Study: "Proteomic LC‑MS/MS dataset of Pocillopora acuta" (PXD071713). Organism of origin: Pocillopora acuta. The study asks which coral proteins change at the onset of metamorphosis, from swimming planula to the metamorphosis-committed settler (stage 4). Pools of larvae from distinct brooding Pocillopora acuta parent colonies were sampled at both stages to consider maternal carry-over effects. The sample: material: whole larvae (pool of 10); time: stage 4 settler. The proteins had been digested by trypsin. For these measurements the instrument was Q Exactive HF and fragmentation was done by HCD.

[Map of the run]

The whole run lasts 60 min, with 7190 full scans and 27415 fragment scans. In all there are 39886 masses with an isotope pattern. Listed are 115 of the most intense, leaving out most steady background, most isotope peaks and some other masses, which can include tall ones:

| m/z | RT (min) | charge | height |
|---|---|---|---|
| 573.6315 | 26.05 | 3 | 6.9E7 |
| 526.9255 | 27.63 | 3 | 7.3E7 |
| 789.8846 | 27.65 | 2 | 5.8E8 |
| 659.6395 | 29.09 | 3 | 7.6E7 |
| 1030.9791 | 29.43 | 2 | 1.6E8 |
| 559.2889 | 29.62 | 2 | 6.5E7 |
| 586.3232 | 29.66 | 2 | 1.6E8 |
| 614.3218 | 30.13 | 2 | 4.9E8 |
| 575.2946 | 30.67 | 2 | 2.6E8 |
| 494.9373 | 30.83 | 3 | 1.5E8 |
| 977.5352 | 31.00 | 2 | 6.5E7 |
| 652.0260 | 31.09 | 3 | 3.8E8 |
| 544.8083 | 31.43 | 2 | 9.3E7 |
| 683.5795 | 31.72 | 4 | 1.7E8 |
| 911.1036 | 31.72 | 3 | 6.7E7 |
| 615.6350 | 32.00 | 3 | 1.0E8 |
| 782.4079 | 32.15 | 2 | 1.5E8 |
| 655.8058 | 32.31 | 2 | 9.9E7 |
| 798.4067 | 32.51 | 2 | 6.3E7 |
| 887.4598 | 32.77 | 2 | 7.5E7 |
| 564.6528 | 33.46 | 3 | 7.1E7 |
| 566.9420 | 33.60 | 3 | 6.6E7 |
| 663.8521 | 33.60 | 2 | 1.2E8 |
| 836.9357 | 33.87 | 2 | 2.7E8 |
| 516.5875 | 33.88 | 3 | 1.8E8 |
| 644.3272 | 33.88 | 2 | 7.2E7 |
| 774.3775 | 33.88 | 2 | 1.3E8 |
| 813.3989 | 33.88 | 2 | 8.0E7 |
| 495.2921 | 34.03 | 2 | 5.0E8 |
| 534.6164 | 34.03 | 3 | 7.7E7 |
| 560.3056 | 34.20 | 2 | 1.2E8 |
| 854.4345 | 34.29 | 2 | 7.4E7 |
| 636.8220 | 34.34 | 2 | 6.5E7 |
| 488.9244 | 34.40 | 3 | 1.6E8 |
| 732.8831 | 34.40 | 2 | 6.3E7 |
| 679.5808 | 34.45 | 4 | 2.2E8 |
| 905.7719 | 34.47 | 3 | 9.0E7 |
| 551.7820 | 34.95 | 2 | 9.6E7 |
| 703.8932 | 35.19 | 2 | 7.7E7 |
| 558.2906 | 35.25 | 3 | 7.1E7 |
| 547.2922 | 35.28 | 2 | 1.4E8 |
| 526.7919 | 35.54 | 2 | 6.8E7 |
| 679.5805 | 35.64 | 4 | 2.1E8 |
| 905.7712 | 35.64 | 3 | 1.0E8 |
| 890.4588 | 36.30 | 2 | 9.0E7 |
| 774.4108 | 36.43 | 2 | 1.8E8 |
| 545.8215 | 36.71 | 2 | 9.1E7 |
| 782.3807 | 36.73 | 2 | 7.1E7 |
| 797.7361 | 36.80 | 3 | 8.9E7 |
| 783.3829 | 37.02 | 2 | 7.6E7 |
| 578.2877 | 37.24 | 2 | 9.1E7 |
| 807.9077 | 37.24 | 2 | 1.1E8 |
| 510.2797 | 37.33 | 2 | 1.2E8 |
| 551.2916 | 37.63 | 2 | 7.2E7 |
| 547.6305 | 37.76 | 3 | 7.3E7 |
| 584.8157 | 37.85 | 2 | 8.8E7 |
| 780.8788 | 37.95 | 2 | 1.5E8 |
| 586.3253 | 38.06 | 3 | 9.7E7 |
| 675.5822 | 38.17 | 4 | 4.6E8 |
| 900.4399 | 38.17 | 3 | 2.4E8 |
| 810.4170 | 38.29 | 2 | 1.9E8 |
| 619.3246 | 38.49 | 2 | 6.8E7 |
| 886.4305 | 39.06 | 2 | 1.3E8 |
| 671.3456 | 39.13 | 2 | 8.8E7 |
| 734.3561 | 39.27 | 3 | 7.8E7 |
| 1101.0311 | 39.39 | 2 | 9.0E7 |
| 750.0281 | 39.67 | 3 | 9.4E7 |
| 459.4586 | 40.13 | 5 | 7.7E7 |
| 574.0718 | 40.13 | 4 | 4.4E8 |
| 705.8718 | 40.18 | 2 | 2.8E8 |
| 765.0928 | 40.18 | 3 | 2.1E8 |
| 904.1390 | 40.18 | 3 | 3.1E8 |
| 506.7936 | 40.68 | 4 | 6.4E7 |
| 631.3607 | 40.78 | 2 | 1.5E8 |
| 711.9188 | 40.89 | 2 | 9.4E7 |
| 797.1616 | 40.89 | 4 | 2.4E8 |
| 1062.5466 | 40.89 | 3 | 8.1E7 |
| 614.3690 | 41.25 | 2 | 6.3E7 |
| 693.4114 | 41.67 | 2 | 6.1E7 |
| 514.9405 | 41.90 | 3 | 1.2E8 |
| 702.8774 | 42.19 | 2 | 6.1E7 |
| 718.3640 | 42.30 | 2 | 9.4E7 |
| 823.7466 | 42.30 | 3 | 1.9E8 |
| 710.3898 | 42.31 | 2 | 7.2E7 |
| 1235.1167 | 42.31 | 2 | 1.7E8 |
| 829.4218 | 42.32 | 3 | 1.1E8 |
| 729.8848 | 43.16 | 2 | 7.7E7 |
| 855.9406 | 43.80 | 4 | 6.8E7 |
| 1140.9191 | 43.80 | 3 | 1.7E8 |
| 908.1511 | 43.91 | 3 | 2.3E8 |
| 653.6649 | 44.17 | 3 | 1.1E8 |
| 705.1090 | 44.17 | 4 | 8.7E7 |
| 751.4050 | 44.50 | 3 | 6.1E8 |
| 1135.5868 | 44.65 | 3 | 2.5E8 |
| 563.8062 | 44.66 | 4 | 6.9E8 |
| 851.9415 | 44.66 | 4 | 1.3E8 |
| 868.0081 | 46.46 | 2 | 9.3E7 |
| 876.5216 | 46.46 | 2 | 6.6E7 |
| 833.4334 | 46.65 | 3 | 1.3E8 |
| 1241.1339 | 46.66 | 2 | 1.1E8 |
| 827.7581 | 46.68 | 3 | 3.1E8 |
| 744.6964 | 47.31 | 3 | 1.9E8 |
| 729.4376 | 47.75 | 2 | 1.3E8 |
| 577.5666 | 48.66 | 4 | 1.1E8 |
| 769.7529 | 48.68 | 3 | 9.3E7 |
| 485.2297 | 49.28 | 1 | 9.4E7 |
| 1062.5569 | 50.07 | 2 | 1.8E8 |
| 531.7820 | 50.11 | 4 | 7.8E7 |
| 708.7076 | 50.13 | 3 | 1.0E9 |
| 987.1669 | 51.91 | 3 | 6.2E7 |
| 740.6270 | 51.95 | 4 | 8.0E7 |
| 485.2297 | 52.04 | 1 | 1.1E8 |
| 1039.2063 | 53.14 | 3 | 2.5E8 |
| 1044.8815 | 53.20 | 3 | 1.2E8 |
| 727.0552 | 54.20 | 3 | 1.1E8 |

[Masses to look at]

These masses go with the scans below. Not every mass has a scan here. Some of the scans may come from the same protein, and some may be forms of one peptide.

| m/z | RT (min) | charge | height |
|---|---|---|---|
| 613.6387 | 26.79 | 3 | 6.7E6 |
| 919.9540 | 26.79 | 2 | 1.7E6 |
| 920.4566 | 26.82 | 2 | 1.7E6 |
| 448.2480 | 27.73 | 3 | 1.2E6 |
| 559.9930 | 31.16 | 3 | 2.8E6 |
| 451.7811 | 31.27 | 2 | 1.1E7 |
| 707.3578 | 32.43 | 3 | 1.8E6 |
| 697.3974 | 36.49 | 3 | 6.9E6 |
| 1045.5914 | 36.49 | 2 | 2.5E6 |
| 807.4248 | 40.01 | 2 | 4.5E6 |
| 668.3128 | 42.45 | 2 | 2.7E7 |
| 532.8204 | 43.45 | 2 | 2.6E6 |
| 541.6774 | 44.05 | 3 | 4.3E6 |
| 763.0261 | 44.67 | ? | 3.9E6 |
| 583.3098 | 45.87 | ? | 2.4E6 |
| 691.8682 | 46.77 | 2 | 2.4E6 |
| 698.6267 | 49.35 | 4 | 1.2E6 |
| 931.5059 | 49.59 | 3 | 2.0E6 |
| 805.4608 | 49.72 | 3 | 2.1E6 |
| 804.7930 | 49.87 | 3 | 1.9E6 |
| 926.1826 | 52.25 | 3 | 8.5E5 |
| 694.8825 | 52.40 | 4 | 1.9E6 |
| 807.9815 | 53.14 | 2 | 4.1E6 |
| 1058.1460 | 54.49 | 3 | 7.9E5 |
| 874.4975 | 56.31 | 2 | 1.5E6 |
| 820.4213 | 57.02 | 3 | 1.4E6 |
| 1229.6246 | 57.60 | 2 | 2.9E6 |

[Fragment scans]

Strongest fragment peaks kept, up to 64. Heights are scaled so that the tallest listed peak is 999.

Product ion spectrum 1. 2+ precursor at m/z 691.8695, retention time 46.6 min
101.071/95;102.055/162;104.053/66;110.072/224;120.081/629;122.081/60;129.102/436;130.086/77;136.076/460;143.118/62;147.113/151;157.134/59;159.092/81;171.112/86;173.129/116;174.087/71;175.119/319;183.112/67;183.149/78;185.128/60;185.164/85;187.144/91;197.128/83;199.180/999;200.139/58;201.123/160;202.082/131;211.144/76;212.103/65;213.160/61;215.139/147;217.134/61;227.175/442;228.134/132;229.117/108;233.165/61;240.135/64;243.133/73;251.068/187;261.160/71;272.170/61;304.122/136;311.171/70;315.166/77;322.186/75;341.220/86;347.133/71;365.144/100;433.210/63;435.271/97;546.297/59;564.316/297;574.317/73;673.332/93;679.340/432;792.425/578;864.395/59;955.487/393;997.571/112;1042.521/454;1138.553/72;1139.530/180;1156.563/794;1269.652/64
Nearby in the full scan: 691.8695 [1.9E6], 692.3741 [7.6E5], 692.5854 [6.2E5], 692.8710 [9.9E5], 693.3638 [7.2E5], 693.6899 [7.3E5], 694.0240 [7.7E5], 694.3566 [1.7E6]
Call: LLNSYIDELFR (confident, 99%)
Matched peaks:
* 175.119 = y1
* 322.186 = y2
* 435.271 = y3
* 564.316 = y4
* 679.340 = y5
* 792.425 = y6
* 955.487 = y7
* 1042.521 = y8
* 1156.563 = y9
* 1269.652 = y10
* 227.175 = b2
* 341.220 = b3
* 1138.553 = y9-H2O
* 1139.530 = y9-NH3
* 199.180 = a2
* 174.087 = NS-CO internal
* 200.139 = LN-CO internal
* 201.123 = ID-CO internal
* 202.082 = NS internal
* 215.139 = EL-CO internal
* 228.134 = LN internal
* 229.117 = ID internal
* 233.165 = LF-CO internal
* 243.133 = EL internal
* 261.160 = LF internal
* 315.166 = LNS internal
* 347.133 = NSY-H2O internal
* 365.144 = NSY internal
* 102.055 = imm(E)
* 120.081 = imm(F)
* 136.076 = imm(Y)

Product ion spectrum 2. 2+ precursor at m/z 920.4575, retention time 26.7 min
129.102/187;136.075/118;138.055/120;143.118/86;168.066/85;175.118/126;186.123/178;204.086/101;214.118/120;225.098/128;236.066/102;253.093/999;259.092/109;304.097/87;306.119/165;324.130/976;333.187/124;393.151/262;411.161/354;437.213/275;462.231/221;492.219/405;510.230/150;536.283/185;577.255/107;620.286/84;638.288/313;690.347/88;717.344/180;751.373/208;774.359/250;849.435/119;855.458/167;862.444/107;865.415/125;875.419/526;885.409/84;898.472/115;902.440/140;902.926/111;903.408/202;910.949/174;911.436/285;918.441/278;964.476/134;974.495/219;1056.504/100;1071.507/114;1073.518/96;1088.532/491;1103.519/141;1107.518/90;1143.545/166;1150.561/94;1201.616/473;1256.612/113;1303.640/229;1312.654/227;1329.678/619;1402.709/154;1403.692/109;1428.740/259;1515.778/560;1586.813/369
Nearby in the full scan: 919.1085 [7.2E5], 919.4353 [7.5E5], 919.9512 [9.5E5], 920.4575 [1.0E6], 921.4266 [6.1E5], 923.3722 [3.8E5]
Call: DHASVQLNVGQIDETGR picked at isotope +1 (confident, 99%)
Matched peaks:
* 175.118 = y1
* 333.187 = y3
* 462.231 = y4
* 577.255 = y5
* 690.347 = y6
* 875.419 = y8
* 974.495 = y9
* 1088.532 = y10
* 1201.616 = y11
* 1329.678 = y12
* 1428.740 = y13
* 1515.778 = y14
* 1586.813 = y15
* 862.444 = y16^2
* 253.093 = b2
* 324.130 = b3
* 411.161 = b4
* 510.230 = b5
* 638.288 = b6
* 751.373 = b7
* 865.415 = b8
* 964.476 = b9
* 1071.507 = y10-NH3
* 1312.654 = y12-NH3
* 306.119 = b3-H2O
* 393.151 = b4-H2O
* 492.219 = b5-H2O
* 225.098 = a2
* 910.949 = p-H2O^2
* 911.436 = p-NH3^2
* 186.123 = NV-CO internal
* 214.118 = NV internal

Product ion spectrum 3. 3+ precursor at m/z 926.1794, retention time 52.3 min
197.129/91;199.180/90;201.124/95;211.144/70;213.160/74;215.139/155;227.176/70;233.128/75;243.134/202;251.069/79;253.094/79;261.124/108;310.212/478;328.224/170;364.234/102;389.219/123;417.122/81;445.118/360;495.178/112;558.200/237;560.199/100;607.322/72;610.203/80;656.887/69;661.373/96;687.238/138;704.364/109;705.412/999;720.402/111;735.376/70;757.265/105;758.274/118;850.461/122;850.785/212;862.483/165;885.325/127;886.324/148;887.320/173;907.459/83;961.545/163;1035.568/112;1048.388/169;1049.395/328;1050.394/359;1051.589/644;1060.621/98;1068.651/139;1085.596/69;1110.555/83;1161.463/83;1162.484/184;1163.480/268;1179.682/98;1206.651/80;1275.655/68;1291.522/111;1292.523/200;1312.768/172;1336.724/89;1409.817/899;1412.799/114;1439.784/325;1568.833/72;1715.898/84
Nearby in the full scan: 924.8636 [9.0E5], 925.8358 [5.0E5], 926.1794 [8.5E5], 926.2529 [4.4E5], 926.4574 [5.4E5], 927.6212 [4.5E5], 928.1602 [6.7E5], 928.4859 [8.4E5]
Call: LLHDQVGVVVFEPYKPLFMLAFGR picked at isotope +1 (probable, 90%)
Matched peaks:
* 1051.589 = y9
* 1179.682 = y10
* 1439.784 = y12
* 720.402 = y12^2
* 1568.833 = y13
* 1715.898 = y14
* 1035.568 = y18^2
* 1206.651 = y21^2
* 227.176 = b2
* 364.234 = b3
* 607.322 = b5
* 862.483 = b8
* 961.545 = b9
* 1060.621 = b10
* 1336.724 = b12
* 199.180 = a2
* 389.219 = PYK internal

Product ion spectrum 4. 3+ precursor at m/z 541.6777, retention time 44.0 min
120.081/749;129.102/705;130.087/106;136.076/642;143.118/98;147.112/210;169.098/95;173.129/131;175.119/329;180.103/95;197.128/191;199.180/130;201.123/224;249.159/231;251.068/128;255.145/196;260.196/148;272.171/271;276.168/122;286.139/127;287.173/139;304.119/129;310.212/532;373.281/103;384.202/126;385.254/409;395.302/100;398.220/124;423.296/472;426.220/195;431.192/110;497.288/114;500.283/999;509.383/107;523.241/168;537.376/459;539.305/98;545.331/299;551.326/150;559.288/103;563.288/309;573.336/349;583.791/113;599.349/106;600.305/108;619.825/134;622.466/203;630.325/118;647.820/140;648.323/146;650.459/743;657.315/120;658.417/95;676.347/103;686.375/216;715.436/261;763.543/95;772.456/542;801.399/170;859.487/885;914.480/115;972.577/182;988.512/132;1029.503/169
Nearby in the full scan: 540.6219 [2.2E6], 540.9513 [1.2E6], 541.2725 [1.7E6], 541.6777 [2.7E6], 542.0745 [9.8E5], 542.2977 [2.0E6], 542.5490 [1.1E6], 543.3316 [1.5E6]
Call: KVPVLIISGGLGDLIK picked at isotope +1 (confident, 99%)
Matched peaks:
* 147.112 = y1
* 260.196 = y2
* 373.281 = y3
* 545.331 = y5
* 658.417 = y6
* 715.436 = y7
* 772.456 = y8
* 859.487 = y9
* 972.577 = y10
* 537.376 = b5
* 650.459 = b6
* 763.543 = b7
* 129.102 = y1-H2O
* 130.087 = y1-NH3
* 509.383 = a5
* 622.466 = a6
* 286.139 = LGD internal
* 310.212 = PVL internal
* 423.296 = PVLI internal

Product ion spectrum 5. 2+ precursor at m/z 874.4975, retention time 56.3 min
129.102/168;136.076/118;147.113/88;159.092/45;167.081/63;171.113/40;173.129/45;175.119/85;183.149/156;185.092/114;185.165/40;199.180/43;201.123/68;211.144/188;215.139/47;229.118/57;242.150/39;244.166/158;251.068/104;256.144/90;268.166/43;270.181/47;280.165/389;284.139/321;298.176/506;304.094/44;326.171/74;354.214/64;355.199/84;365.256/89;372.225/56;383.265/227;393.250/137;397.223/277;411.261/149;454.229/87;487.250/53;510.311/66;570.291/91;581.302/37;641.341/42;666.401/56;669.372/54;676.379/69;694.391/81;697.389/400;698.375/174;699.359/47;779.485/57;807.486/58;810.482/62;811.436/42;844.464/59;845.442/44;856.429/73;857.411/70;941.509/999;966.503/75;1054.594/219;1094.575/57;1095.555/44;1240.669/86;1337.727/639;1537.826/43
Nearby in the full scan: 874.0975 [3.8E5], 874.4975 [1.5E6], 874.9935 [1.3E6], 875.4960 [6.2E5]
Call: LPSLPWLPFPLDQPK (probable, 90%)
Matched peaks:
* 147.113 = y1
* 244.166 = y2
* 372.225 = y3
* 487.250 = y4
* 697.389 = y6
* 844.464 = y7
* 941.509 = y8
* 1054.594 = y9
* 1240.669 = y10
* 1337.727 = y11
* 669.372 = y11^2
* 1537.826 = y13
* 211.144 = b2
* 298.176 = b3
* 411.261 = b4
* 694.391 = b6
* 807.486 = b7
* 129.102 = y1-H2O
* 354.214 = y3-H2O
* 355.199 = y3-NH3
* 280.165 = b3-H2O
* 393.250 = b4-H2O
* 676.379 = b6-H2O
* 183.149 = a2
* 270.181 = a3
* 383.265 = a4
* 666.401 = a6
* 779.485 = a7
* 167.081 = PS-H2O internal
* 173.129 = SL-CO internal
* 185.092 = PS internal
* 201.123 = SL internal
* 229.118 = LD internal
* 256.144 = PW-CO internal
* 284.139 = PW internal
* 326.171 = PLD internal
* 397.223 = LPW internal
* 454.229 = PLDQ internal
* 510.311 = LPWL internal
* 570.291 = PFPLD internal
* 641.341 = PWLPF internal
* 159.092 = imm(W)

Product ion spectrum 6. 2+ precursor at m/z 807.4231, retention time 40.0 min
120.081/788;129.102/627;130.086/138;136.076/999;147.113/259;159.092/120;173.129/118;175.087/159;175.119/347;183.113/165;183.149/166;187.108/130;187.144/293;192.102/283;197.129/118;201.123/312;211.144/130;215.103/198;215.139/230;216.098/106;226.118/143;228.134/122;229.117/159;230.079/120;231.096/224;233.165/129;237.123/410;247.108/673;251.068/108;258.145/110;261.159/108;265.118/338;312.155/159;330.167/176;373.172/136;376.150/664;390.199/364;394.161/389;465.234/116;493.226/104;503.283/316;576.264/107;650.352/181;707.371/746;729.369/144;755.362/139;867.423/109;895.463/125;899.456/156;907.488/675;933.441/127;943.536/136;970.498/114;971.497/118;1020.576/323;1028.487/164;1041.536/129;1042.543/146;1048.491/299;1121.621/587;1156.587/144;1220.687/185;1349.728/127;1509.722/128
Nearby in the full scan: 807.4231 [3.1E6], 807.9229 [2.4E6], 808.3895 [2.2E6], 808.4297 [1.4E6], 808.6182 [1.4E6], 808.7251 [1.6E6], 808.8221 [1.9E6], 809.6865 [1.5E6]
Call: YTEVTLTVGFLNEK (confident, 99%)
Matched peaks:
* 147.113 = y1
* 390.199 = y3
* 503.283 = y4
* 650.352 = y5
* 1020.576 = y9
* 1121.621 = y10
* 1220.687 = y11
* 1349.728 = y12
* 265.118 = b2
* 394.161 = b3
* 493.226 = b4
* 129.102 = y1-H2O
* 130.086 = y1-NH3
* 258.145 = y2-H2O
* 373.172 = y3-NH3
* 247.108 = b2-H2O
* 376.150 = b3-H2O
* 576.264 = b5-H2O
* 237.123 = a2
* 465.234 = a4
* 173.129 = VT-CO internal
* 183.113 = VT-H2O internal
* 187.144 = TL-CO internal
* 197.129 = TL-H2O internal
* 201.123 = VT internal
* 215.139 = TL internal
* 228.134 = LN internal
* 229.117 = EV internal
* 231.096 = TE internal
* 233.165 = FL-CO internal
* 261.159 = FL internal
* 312.155 = TEV-H2O internal
* 330.167 = TEV internal
* 120.081 = imm(F)
* 136.076 = imm(Y)

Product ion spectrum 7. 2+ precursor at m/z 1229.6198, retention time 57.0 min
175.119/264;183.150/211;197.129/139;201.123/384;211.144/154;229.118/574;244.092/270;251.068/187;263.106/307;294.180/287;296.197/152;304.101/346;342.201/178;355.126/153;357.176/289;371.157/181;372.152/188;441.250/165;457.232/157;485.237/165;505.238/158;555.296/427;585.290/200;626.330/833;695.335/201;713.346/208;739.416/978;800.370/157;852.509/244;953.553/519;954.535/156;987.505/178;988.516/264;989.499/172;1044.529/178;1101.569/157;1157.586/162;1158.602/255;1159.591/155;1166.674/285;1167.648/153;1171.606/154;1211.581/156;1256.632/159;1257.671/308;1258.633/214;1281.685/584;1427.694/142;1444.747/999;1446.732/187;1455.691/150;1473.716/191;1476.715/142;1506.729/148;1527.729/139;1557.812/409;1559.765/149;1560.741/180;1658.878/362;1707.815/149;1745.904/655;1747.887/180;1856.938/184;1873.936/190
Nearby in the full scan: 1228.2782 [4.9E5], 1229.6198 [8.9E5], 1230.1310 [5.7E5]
Call: EVIDQQSTLYDNVTIIANFFK (probable, 90%)
Matched peaks:
* 294.180 = y2
* 441.250 = y3
* 555.296 = y4
* 626.330 = y5
* 739.416 = y6
* 852.509 = y7
* 953.553 = y8
* 1166.674 = y10
* 1281.685 = y11
* 1444.747 = y12
* 1557.812 = y13
* 1658.878 = y14
* 1745.904 = y15
* 1873.936 = y16
* 229.118 = b2
* 342.201 = b3
* 457.232 = b4
* 585.290 = b5
* 713.346 = b6
* 800.370 = b7
* 1427.694 = y12-NH3
* 1856.938 = y16-NH3
* 695.335 = b6-H2O
* 201.123 = a2
* 244.092 = DQ internal
* 357.176 = IDQ internal
* 372.152 = DQQ internal
* 485.237 = IDQQ internal

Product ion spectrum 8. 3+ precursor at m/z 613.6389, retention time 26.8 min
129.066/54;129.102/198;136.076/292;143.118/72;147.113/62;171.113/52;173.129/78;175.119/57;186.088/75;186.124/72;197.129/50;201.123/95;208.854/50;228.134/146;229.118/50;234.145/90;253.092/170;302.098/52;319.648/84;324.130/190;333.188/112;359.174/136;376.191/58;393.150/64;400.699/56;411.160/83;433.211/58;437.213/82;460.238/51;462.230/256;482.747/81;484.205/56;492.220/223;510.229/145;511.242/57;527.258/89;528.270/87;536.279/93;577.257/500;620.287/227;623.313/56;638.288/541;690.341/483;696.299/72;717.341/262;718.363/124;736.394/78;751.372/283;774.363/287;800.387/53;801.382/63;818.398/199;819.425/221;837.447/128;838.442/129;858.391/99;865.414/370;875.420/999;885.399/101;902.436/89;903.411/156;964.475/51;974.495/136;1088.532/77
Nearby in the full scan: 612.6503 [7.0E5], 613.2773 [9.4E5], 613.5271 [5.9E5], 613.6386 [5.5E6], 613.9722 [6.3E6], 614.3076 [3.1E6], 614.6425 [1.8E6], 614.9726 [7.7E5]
Call: DHASVQLNVGQIDETGR (confident, 99%)
Matched peaks:
* 175.119 = y1
* 333.188 = y3
* 462.230 = y4
* 577.257 = y5
* 690.341 = y6
* 818.398 = y7
* 875.420 = y8
* 974.495 = y9
* 1088.532 = y10
* 253.092 = b2
* 324.130 = b3
* 411.160 = b4
* 510.229 = b5
* 638.288 = b6
* 319.648 = b6^2
* 751.372 = b7
* 376.191 = b7^2
* 865.414 = b8
* 433.211 = b8^2
* 964.475 = b9
* 482.747 = b9^2
* 800.387 = y7-H2O
* 400.699 = y7-H2O^2
* 858.391 = y8-NH3
* 393.150 = b4-H2O
* 492.220 = b5-H2O
* 623.313 = b12-NH3^2
* 186.088 = GQ internal
* 201.123 = ID-CO internal
* 228.134 = VQ internal
* 229.118 = ID internal

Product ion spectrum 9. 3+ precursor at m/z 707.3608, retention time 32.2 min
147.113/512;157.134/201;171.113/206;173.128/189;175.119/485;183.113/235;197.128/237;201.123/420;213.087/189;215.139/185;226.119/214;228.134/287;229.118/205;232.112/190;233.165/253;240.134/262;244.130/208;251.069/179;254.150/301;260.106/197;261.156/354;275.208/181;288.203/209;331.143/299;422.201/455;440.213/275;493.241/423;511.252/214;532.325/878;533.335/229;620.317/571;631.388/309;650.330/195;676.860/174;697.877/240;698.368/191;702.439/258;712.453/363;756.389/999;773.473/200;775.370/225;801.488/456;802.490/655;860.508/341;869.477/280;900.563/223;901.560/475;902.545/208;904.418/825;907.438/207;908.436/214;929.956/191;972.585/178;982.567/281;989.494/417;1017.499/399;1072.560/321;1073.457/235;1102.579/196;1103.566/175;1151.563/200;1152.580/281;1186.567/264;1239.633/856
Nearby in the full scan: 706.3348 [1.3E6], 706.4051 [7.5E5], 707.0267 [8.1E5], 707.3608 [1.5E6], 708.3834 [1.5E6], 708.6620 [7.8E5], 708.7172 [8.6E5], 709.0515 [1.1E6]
Call: IRNDFEELLDEQKLDNK picked at isotope +1 (probable, 90%)
Matched peaks:
* 147.113 = y1
* 261.156 = y2
* 989.494 = y8
* 1102.579 = y9
* 775.370 = b6
* 904.418 = b7
* 1017.499 = b8
* 929.956 = b15^2
* 244.130 = y2-NH3

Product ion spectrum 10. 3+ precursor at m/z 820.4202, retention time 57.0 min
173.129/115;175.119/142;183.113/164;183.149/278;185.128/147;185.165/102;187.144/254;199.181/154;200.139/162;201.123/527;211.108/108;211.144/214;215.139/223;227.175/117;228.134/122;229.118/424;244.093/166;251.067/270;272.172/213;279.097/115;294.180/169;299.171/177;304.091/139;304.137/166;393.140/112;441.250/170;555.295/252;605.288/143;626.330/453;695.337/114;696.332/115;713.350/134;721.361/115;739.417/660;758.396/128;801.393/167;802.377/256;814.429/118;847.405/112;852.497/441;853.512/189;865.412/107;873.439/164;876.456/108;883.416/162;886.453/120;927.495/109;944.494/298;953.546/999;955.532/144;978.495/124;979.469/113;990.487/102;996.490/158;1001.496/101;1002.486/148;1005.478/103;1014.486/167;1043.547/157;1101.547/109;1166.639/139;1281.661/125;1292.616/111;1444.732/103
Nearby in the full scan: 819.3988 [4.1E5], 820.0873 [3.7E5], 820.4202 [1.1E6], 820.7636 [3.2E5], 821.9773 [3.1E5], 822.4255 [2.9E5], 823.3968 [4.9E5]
Call: EVIDQQSTLYDNVTIIANFFK picked at isotope +1 (confident, 98%)
Matched peaks:
* 294.180 = y2
* 441.250 = y3
* 555.295 = y4
* 626.330 = y5
* 739.417 = y6
* 852.497 = y7
* 953.546 = y8
* 1166.639 = y10
* 1281.661 = y11
* 1444.732 = y12
* 229.118 = b2
* 713.350 = b6
* 1292.616 = b11
* 211.108 = b2-H2O
* 695.337 = b6-H2O
* 696.332 = b6-NH3
* 883.416 = b8-H2O
* 996.490 = b9-H2O
* 201.123 = a2
* 185.128 = IA internal
* 187.144 = TL-CO internal
* 199.181 = II-CO internal
* 215.139 = TL internal
* 227.175 = II internal
* 244.093 = DQ internal
* 279.097 = YD internal
* 299.171 = IAN internal
* 393.140 = YDN internal

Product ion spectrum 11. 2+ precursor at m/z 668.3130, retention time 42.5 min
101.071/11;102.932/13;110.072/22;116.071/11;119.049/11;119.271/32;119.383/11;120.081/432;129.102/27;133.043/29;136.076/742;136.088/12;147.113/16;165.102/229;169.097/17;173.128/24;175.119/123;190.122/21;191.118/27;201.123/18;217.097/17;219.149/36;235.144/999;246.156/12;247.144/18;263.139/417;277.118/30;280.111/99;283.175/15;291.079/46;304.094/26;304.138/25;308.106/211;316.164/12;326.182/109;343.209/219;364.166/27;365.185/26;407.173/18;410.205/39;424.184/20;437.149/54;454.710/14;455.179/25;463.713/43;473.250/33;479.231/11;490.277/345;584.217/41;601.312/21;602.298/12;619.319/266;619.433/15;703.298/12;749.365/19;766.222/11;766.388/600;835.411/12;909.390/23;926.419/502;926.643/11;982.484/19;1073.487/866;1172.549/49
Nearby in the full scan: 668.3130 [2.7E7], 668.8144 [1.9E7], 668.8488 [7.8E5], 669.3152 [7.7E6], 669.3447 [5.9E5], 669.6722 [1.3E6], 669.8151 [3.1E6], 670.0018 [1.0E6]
Call: YVFC[Carbamidomethyl]FEFPAR (confident, 99%)
Matched peaks:
* 175.119 = y1
* 246.156 = y2
* 343.209 = y3
* 490.277 = y4
* 619.319 = y5
* 766.388 = y6
* 926.419 = y7
* 463.713 = y7^2
* 1073.487 = y8
* 1172.549 = y9
* 263.139 = b2
* 410.205 = b3
* 326.182 = y3-NH3
* 473.250 = y4-NH3
* 601.312 = y5-H2O
* 602.298 = y5-NH3
* 749.365 = y6-NH3
* 909.390 = y7-NH3
* 454.710 = y7-H2O^2
* 235.144 = a2
* 169.097 = PA internal
* 219.149 = VF-CO internal
* 247.144 = VF internal
* 277.118 = FE internal
* 280.111 = FC[Carbamidomethyl]-CO internal
* 308.106 = FC[Carbamidomethyl] internal
* 316.164 = FPA internal
* 407.173 = VFC[Carbamidomethyl] internal
* 424.184 = FEF internal
* 437.149 = C[Carbamidomethyl]FE internal
* 584.217 = FC[Carbamidomethyl]FE internal
* 120.081 = imm(F)
* 133.043 = imm(C(cam))
* 136.076 = imm(Y)

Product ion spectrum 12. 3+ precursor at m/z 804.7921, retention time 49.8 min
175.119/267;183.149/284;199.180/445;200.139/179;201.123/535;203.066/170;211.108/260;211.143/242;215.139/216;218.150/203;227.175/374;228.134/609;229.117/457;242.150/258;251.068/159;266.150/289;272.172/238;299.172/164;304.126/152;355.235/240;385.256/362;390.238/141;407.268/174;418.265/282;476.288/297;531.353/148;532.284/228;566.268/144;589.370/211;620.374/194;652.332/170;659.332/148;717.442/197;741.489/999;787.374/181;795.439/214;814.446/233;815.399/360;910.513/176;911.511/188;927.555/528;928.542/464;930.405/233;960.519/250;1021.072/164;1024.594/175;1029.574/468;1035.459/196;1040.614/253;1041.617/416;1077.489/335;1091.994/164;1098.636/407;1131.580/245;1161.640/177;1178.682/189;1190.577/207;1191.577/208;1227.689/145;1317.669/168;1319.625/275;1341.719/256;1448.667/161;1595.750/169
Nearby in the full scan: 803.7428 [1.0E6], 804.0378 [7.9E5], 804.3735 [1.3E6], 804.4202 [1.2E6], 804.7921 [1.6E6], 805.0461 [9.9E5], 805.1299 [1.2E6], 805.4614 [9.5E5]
Call: LLQPPAPILQNEGNWPLLTVAK (confident, 99%)
Matched peaks:
* 218.150 = y2
* 418.265 = y4
* 531.353 = y5
* 741.489 = y7
* 927.555 = y8
* 1041.617 = y9
* 1098.636 = y10
* 1227.689 = y11
* 1341.719 = y12
* 1029.574 = y19^2
* 227.175 = b2
* 355.235 = b3
* 620.374 = b6
* 717.442 = b7
* 200.139 = y2-H2O
* 201.123 = y2-NH3
* 1024.594 = y9-NH3
* 1021.072 = y19-NH3^2
* 199.180 = a2
* 266.150 = PPA internal
* 476.288 = PPAPI internal
* 589.370 = PPAPIL internal
Likely interfering peptide: VQLTDEEFQELFDYFDKDK/3 at m/z 803.71, with b2 228.134, y3 390.238, y5 652.332, y6 815.399, y8 1077.489, y9 1190.577, y10 1319.625

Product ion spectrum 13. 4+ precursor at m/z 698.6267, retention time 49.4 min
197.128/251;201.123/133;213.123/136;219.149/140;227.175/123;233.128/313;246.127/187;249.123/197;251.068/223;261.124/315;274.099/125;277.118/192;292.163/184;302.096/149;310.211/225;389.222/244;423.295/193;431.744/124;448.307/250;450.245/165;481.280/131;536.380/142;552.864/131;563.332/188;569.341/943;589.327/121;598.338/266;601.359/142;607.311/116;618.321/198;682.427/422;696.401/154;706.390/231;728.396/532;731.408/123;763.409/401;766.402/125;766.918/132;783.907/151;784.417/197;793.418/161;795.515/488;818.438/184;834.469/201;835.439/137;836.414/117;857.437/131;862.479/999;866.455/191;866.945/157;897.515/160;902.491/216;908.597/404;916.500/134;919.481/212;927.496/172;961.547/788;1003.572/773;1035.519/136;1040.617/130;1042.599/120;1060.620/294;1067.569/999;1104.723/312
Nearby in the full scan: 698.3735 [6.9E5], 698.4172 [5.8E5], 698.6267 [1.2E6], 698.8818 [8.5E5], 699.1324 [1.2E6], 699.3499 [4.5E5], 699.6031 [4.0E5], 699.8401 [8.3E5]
Call: LLHDQVGVVVFEPYKPLFM[Oxidation]LAFGR (probable, 90%)
Matched peaks:
* 450.245 = y4
* 563.332 = y5
* 857.437 = y7
* 1067.569 = y9
* 598.338 = y10^2
* 728.396 = y12^2
* 866.455 = y14^2
* 227.175 = b2
* 706.390 = b6
* 763.409 = b7
* 862.479 = b8
* 431.744 = b8^2
* 961.547 = b9
* 481.280 = b9^2
* 1060.620 = b10
* 1003.572 = y9-CH4SO
* 696.401 = y12-CH4SO^2
* 783.907 = y13-H2O^2
* 1042.599 = b10-H2O
* 902.491 = b16-H2O^2
* 389.222 = PYK internal

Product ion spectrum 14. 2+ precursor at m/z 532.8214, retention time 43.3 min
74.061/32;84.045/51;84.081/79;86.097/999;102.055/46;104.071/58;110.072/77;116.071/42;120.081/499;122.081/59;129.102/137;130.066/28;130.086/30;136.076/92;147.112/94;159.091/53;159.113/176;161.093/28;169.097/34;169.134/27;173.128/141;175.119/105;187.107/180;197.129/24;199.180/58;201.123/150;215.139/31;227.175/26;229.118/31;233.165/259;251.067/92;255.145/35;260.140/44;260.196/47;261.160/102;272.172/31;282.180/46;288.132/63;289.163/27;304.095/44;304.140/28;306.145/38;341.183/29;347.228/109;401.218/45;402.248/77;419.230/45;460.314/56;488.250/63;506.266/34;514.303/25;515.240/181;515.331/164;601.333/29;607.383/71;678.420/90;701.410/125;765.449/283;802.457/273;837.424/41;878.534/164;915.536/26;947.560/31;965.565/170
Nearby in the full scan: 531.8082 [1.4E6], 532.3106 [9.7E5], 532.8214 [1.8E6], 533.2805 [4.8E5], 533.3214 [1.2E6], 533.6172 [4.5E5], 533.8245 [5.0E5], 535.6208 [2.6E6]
Call: VSLSAFLSLK (confident, 99%)
Matched peaks:
* 147.112 = y1
* 260.196 = y2
* 347.228 = y3
* 460.314 = y4
* 607.383 = y5
* 678.420 = y6
* 765.449 = y7
* 878.534 = y8
* 965.565 = y9
* 187.107 = b2
* 129.102 = y1-H2O
* 130.086 = y1-NH3
* 947.560 = y9-H2O
* 169.097 = b2-H2O
* 282.180 = b3-H2O
* 159.113 = a2
* 173.128 = SL-CO internal
* 201.123 = SL internal
* 233.165 = FL-CO internal
* 261.160 = FL internal
* 288.132 = SAF-H2O internal
* 306.145 = SAF internal
* 419.230 = LSAF internal
* 84.081 = imm(K-NH3)
* 86.097 = imm(L/I)
* 120.081 = imm(F)

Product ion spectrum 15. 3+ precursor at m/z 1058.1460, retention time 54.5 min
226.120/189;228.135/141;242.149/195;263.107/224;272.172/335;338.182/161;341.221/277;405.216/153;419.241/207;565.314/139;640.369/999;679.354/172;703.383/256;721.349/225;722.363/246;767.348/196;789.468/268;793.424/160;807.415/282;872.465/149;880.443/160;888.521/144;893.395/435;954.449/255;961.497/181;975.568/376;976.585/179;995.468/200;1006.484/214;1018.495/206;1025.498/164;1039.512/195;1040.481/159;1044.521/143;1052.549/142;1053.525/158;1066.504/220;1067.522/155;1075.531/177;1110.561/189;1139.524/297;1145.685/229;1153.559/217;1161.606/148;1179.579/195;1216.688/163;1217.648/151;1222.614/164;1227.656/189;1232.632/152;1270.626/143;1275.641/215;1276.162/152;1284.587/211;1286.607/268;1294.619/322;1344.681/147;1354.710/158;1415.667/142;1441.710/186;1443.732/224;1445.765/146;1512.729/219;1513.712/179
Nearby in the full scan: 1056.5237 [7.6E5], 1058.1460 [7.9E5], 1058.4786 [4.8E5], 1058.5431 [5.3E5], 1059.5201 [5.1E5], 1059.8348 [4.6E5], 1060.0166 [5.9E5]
Call: KPDDPDVLDALDFAMNEFNAM[Oxidation]QNNLYR (confident, 99%)
Matched peaks:
* 338.182 = y2
* 565.314 = y4
* 679.354 = y5
* 807.415 = y6
* 954.449 = y7
* 1025.498 = y8
* 1139.524 = y9
* 1286.607 = y10
* 767.348 = b7
* 880.443 = b8
* 995.468 = b9
* 1066.504 = b10
* 1179.579 = b11
* 1294.619 = b12
* 1441.710 = b13
* 721.349 = b13^2
* 1512.729 = b14
* 1075.531 = y9-CH4SO

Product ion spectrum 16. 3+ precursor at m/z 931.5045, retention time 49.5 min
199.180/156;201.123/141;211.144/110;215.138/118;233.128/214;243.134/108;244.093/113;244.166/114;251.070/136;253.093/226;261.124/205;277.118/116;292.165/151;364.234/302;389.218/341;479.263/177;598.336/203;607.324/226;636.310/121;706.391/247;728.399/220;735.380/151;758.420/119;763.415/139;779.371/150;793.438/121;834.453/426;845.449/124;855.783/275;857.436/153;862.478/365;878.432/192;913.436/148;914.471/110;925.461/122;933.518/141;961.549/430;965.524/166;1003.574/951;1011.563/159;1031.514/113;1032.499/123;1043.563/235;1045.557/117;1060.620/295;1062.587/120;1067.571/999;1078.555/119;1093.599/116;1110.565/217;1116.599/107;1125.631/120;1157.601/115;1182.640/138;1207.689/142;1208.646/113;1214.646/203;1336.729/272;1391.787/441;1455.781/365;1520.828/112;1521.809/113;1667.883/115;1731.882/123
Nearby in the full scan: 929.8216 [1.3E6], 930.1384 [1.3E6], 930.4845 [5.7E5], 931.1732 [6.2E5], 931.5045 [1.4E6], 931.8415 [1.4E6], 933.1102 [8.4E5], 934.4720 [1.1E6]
Call: LLHDQVGVVVFEPYKPLFM[Oxidation]LAFGR picked at isotope +1 (confident, 99%)
Matched peaks:
* 857.436 = y7
* 1067.571 = y9
* 598.336 = y10^2
* 1455.781 = y12
* 728.399 = y12^2
* 1731.882 = y14
* 965.524 = y16^2
* 1043.563 = y18^2
* 1214.646 = y21^2
* 855.783 = y22^3
* 364.234 = b3
* 479.263 = b4
* 607.324 = b5
* 706.391 = b6
* 763.415 = b7
* 862.478 = b8
* 961.549 = b9
* 1060.620 = b10
* 1207.689 = b11
* 1336.729 = b12
* 793.438 = y7-CH4SO
* 1003.574 = y9-CH4SO
* 1391.787 = y12-CH4SO
* 1520.828 = y13-CH4SO
* 933.518 = y16-CH4SO^2
* 1011.563 = y18-CH4SO^2
* 1182.640 = y21-CH4SO^2
* 845.449 = b8-NH3
* 199.180 = a2
* 211.144 = PL internal
* 233.128 = PY-CO internal
* 244.093 = DQ internal
* 253.093 = HD internal
* 261.124 = PY internal
* 277.118 = FE internal
* 292.165 = YK internal
* 389.218 = PYK internal

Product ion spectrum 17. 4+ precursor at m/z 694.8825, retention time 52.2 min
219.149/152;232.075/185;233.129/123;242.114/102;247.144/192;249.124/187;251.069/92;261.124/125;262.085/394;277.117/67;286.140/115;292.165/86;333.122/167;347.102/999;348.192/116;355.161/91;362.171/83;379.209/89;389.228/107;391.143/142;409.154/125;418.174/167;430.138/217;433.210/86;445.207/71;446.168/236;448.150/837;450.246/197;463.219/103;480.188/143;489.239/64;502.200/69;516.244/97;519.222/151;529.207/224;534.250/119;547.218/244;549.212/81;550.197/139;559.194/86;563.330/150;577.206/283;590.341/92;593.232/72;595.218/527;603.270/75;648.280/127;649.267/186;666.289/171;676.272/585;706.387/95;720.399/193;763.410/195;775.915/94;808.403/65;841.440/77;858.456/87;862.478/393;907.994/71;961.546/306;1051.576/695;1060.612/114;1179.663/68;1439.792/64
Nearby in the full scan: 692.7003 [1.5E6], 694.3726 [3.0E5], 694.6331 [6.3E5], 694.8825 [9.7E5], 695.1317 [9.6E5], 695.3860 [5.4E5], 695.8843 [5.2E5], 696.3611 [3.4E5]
Call: LLHDQVGVVVFEPYKPLFMLAFGR picked at isotope +1 (confident, 99%)
Matched peaks:
* 379.209 = y3
* 450.246 = y4
* 563.330 = y5
* 841.440 = y7
* 1051.576 = y9
* 1179.663 = y10
* 590.341 = y10^2
* 1439.792 = y12
* 720.399 = y12^2
* 858.456 = y14^2
* 907.994 = y15^2
* 706.387 = b6
* 763.410 = b7
* 862.478 = b8
* 961.546 = b9
* 1060.612 = b10
* 775.915 = y13-H2O^2

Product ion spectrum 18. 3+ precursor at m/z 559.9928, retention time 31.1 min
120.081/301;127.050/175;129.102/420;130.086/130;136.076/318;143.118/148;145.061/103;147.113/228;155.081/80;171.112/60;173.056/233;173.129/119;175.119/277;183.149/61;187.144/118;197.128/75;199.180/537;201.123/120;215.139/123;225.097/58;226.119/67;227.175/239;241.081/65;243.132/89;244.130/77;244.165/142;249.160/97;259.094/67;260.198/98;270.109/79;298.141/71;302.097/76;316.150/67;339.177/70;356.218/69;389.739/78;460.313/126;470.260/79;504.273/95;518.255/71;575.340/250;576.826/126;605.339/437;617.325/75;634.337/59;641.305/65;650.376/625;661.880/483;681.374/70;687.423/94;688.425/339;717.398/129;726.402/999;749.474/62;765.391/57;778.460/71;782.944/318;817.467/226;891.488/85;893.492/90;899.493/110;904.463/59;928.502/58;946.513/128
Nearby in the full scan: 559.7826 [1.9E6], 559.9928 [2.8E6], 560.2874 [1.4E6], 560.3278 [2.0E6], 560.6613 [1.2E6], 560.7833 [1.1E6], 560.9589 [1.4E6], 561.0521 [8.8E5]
Call: LLELGPRPDVATQIR (confident, 99%)
Matched peaks:
* 175.119 = y1
* 899.493 = y8
* 576.826 = y10^2
* 605.339 = y11^2
* 661.880 = y12^2
* 726.402 = y13^2
* 782.944 = y14^2
* 227.175 = b2
* 356.218 = b3
* 717.398 = y13-H2O^2
* 199.180 = a2

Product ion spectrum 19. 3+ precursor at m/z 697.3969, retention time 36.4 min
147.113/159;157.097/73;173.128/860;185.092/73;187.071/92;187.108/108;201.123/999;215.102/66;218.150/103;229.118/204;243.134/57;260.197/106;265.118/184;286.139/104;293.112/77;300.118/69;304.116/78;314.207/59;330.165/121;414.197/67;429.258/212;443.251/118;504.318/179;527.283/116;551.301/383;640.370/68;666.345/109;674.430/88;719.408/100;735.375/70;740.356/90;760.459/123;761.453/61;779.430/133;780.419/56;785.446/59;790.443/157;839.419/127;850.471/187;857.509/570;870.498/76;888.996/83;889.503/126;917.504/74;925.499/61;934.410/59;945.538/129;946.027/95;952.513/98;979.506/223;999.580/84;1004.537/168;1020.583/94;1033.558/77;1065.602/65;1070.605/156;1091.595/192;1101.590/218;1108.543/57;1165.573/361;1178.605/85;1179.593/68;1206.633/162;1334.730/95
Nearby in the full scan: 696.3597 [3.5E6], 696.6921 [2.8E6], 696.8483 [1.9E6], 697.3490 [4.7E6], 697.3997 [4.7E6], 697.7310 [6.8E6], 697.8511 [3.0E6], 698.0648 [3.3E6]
Call: TVISLEIKDAYPSTQLIAK (confident, 99%)
Matched peaks:
* 147.113 = y1
* 218.150 = y2
* 760.459 = y7
* 857.509 = y8
* 429.258 = y8^2
* 1020.583 = y9
* 1091.595 = y10
* 1206.633 = y11
* 1334.730 = y12
* 888.996 = y16^2
* 945.538 = y17^2
* 201.123 = b2
* 314.207 = b3
* 999.580 = b9
* 1070.605 = b10
* 780.419 = y14-NH3^2
* 173.128 = a2
* 157.097 = PS-CO internal
* 185.092 = PS internal
* 187.071 = DA internal
* 243.134 = LE internal
* 286.139 = PST internal
* 330.165 = SLE internal
* 414.197 = PSTQ internal
* 443.251 = ISLE internal
* 527.283 = PSTQL internal
* 640.370 = PSTQLI internal
* 889.503 = y16^2 iso1

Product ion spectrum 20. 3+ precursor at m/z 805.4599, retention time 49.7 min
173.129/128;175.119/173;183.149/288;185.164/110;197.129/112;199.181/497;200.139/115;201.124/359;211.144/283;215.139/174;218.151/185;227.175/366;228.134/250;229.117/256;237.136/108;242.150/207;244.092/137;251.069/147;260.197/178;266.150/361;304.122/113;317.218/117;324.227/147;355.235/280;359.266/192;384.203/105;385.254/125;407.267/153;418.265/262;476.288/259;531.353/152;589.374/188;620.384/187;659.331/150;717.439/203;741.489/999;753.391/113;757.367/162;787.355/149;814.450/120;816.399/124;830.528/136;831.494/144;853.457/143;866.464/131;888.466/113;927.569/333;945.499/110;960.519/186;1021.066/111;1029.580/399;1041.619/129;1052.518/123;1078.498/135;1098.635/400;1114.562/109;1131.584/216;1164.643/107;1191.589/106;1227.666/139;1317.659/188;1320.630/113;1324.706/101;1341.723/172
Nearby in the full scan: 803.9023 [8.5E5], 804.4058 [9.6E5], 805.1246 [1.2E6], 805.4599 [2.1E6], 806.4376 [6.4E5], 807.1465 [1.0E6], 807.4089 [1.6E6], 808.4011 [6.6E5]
Call: LLQPPAPILQNEGNWPLLTVAK picked at isotope +2 (confident, 99%)
Matched peaks:
* 218.151 = y2
* 317.218 = y3
* 418.265 = y4
* 531.353 = y5
* 741.489 = y7
* 927.569 = y8
* 1041.619 = y9
* 1098.635 = y10
* 1227.666 = y11
* 1341.723 = y12
* 1029.580 = y19^2
* 227.175 = b2
* 355.235 = b3
* 620.384 = b6
* 717.439 = b7
* 830.528 = b8
* 200.139 = y2-H2O
* 201.124 = y2-NH3
* 1324.706 = y12-NH3
* 1021.066 = y19-NH3^2
* 199.181 = a2
* 183.149 = PI-CO internal
* 197.129 = LT-H2O internal
* 211.144 = PI internal
* 215.139 = LT internal
* 242.150 = LQ internal
* 244.092 = NE internal
* 266.150 = PPA internal
* 324.227 = PIL internal
* 476.288 = PPAPI internal
* 589.374 = PPAPIL internal

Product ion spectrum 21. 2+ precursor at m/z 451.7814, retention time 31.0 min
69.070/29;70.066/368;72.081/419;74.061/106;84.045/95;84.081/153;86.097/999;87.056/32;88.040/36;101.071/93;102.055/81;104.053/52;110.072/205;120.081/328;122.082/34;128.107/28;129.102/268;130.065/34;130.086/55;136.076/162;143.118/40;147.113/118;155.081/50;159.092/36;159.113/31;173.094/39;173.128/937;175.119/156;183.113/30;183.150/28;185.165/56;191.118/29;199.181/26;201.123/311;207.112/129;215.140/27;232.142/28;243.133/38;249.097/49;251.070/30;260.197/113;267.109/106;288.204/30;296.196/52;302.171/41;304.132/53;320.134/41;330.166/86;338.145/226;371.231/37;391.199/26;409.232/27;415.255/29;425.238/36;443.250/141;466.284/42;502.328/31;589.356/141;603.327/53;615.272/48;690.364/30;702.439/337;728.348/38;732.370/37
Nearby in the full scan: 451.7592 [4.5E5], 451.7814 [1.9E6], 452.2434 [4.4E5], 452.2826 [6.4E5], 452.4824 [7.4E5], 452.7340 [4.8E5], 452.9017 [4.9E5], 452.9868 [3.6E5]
Call: TVISLEIK (confident, 99%)
Matched peaks:
* 147.113 = y1
* 260.197 = y2
* 502.328 = y4
* 589.356 = y5
* 702.439 = y6
* 201.123 = b2
* 129.102 = y1-H2O
* 130.086 = y1-NH3
* 371.231 = y3-H2O
* 183.113 = b2-H2O
* 296.196 = b3-H2O
* 74.061 = a1
* 173.128 = a2
* 215.140 = LE-CO internal
* 243.133 = LE internal
* 330.166 = SLE internal
* 443.250 = ISLE internal
* 72.081 = imm(V)
* 84.045 = imm(E-H2O)
* 84.081 = imm(K-NH3)
* 86.097 = imm(L/I)
* 102.055 = imm(E)

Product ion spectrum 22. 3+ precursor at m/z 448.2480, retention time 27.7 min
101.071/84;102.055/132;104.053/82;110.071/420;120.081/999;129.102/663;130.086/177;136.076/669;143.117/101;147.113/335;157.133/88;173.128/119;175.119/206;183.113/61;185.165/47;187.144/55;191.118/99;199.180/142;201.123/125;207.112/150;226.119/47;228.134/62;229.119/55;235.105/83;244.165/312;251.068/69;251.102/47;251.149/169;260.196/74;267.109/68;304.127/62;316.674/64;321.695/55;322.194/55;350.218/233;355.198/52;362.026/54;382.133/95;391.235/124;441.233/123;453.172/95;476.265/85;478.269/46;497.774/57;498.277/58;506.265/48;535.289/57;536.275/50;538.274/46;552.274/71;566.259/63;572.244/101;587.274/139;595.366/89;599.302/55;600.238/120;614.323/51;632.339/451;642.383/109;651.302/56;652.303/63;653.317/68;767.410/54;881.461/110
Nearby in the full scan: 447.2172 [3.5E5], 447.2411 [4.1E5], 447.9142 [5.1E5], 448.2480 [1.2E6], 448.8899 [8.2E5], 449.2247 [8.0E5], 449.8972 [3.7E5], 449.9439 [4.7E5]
Call: YALINGDHGIIR picked at isotope +1 (confident, 99%)
Matched peaks:
* 175.119 = y1
* 595.366 = y5
* 767.410 = y7
* 881.461 = y8
* 441.233 = y8^2
* 497.774 = y9^2
* 235.105 = b2
* 632.339 = b6
* 614.323 = b6-H2O
* 207.112 = a2
* 110.071 = imm(H)
* 136.076 = imm(Y)
* 498.277 = y9^2 iso1

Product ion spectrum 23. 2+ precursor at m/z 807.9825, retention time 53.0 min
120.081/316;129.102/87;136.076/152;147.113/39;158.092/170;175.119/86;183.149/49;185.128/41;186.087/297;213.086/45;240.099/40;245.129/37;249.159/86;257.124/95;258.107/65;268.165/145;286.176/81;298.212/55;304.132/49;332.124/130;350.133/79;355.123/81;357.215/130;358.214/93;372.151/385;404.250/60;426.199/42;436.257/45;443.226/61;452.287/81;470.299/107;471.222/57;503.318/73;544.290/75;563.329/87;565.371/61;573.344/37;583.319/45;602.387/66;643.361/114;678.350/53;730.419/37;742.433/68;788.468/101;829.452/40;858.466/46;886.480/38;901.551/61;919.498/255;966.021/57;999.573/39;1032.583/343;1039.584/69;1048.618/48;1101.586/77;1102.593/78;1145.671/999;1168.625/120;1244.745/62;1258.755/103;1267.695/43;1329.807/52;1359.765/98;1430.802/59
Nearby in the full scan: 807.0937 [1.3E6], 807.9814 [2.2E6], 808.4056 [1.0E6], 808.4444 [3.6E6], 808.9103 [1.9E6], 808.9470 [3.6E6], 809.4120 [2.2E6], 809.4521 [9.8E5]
Call: ATLALIILQDQFLR (confident, 99%)
Matched peaks:
* 175.119 = y1
* 563.329 = y4
* 678.350 = y5
* 919.498 = y7
* 1032.583 = y8
* 1145.671 = y9
* 573.344 = y9^2
* 1258.755 = y10
* 1329.807 = y11
* 286.176 = b3
* 357.215 = b4
* 470.299 = b5
* 158.092 = y1-NH3
* 268.165 = b3-H2O
* 452.287 = b5-H2O
* 565.371 = b6-H2O
* 185.128 = LA internal
* 298.212 = LAL internal
* 120.081 = imm(F)
Likely interfering peptide: NAADVPFLWVVSGIK/2 at m/z 808.45, with y1 147.113, b2 186.087, b3 257.124, b4 372.151, y4 404.250, b5 471.222, y5 503.318, y6 602.387, y7 788.468, y8 901.551, y9 1048.618, y11 1244.745, y12 1359.765, y13 1430.802

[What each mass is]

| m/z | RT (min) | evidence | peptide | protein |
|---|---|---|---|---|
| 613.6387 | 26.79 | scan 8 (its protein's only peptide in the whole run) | DHASVQLNVGQIDETGR | 40S ribosomal protein S21 (A0A3M6UEI4) (rests on one peptide) |
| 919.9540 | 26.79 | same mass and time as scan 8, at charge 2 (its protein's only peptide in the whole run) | DHASVQLNVGQIDETGR | 40S ribosomal protein S21 (A0A3M6UEI4) (rests on one peptide) |
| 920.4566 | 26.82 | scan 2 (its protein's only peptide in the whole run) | DHASVQLNVGQIDETGR picked at isotope +1 | 40S ribosomal protein S21 (A0A3M6UEI4) (rests on one peptide) |
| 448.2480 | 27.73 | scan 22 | YALINGDHGIIR picked at isotope +1 | Coatomer subunit alpha (A0AAU9WA95) |
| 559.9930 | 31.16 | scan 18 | LLELGPRPDVATQIR | Coatomer subunit alpha (A0AAU9WA95) |
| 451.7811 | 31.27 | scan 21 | TVISLEIK | MD-2-related lipid-recognition domain-containing protein (A0A3M6V4C5) |
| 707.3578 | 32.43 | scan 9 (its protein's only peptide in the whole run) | IRNDFEELLDEQKLDNK picked at isotope +1 | Transcription elongation regulator 1 (A0A3M6U1M4) (rests on one peptide) |
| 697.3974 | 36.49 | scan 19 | TVISLEIKDAYPSTQLIAK | MD-2-related lipid-recognition domain-containing protein (A0A3M6V4C5) |
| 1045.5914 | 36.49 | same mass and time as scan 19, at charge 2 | TVISLEIKDAYPSTQLIAK | MD-2-related lipid-recognition domain-containing protein (A0A3M6V4C5) |
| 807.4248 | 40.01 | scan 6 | YTEVTLTVGFLNEK | 5'-nucleotidase (A0A3M6TID4) |
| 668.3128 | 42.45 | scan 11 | YVFC[Carbamidomethyl]FEFPAR | MD-2-related lipid-recognition domain-containing protein (A0A3M6V4C5) |
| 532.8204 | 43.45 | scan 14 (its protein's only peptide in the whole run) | VSLSAFLSLK | Ig-like domain-containing protein (A0A3M6V5V3) (rests on one peptide) |
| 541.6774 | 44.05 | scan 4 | KVPVLIISGGLGDLIK picked at isotope +1 | 5'-nucleotidase (A0A3M6TID4) |
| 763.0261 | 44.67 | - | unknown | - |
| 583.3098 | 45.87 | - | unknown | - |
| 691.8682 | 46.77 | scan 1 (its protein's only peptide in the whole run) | LLNSYIDELFR | Transcription elongation regulator 1 (A0A3M6U1M4) (rests on one peptide) |
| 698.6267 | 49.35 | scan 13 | LLHDQVGVVVFEPYKPLFM[Oxidation]LAFGR | Coatomer subunit alpha (A0AAU9WA95) |
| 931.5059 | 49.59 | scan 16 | LLHDQVGVVVFEPYKPLFM[Oxidation]LAFGR picked at isotope +1 | Coatomer subunit alpha (A0AAU9WA95) |
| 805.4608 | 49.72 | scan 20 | LLQPPAPILQNEGNWPLLTVAK picked at isotope +2 | Coatomer subunit alpha (A0AAU9WA95) |
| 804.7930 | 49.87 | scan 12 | LLQPPAPILQNEGNWPLLTVAK | Coatomer subunit alpha (A0AAU9WA95) |
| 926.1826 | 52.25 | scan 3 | LLHDQVGVVVFEPYKPLFMLAFGR picked at isotope +1 | Coatomer subunit alpha (A0AAU9WA95) |
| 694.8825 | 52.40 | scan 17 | LLHDQVGVVVFEPYKPLFMLAFGR picked at isotope +1 | Coatomer subunit alpha (A0AAU9WA95) |
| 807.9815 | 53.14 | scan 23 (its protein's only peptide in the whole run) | ATLALIILQDQFLR | DUF924 domain-containing protein (A0A3M6U1K7) (rests on one peptide) |
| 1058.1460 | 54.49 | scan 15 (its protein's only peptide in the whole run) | KPDDPDVLDALDFAMNEFNAM[Oxidation]QNNLYR | Cathepsin F (A0A3M6U1E6) (rests on one peptide) |
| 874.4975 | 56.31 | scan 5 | LPSLPWLPFPLDQPK | MD-2-related lipid-recognition domain-containing protein (A0A3M6V4C5) |
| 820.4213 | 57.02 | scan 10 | EVIDQQSTLYDNVTIIANFFK picked at isotope +1 | 5'-nucleotidase (A0A3M6TID4) |
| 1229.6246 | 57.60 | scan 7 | EVIDQQSTLYDNVTIIANFFK | 5'-nucleotidase (A0A3M6TID4) |

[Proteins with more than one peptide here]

- Scans 1 and 9: 2 peptides of Transcription elongation regulator 1 (pdam_00002162, A0A3M6U1M4, Pocillopora damicornis). These scans cover residues 635-651 and 890-900 of its 919 residues.
- Scans 3, 12, 13, 16, 17, 18, 20 and 22: 4 peptides of Coatomer subunit alpha (PMEA_00034758, A0AAU9WA95, Pocillopora meandrina). These scans cover residues 554-565, 797-818, 943-966 and 1129-1143 of its 1225 residues.
- Scans 4, 6, 7 and 10: 3 peptides of 5'-nucleotidase (pdam_00011577, A0A3M6TID4, Pocillopora damicornis). These scans cover residues 176-212 and 268-281 of its 1097 residues.
- Scans 5, 11, 19 and 21: 4 peptides of MD-2-related lipid-recognition domain-containing protein (pdam_00014288, A0A3M6V4C5, Pocillopora damicornis). These scans cover residues 86-100, 119-137 and 147-156 of its 167 residues.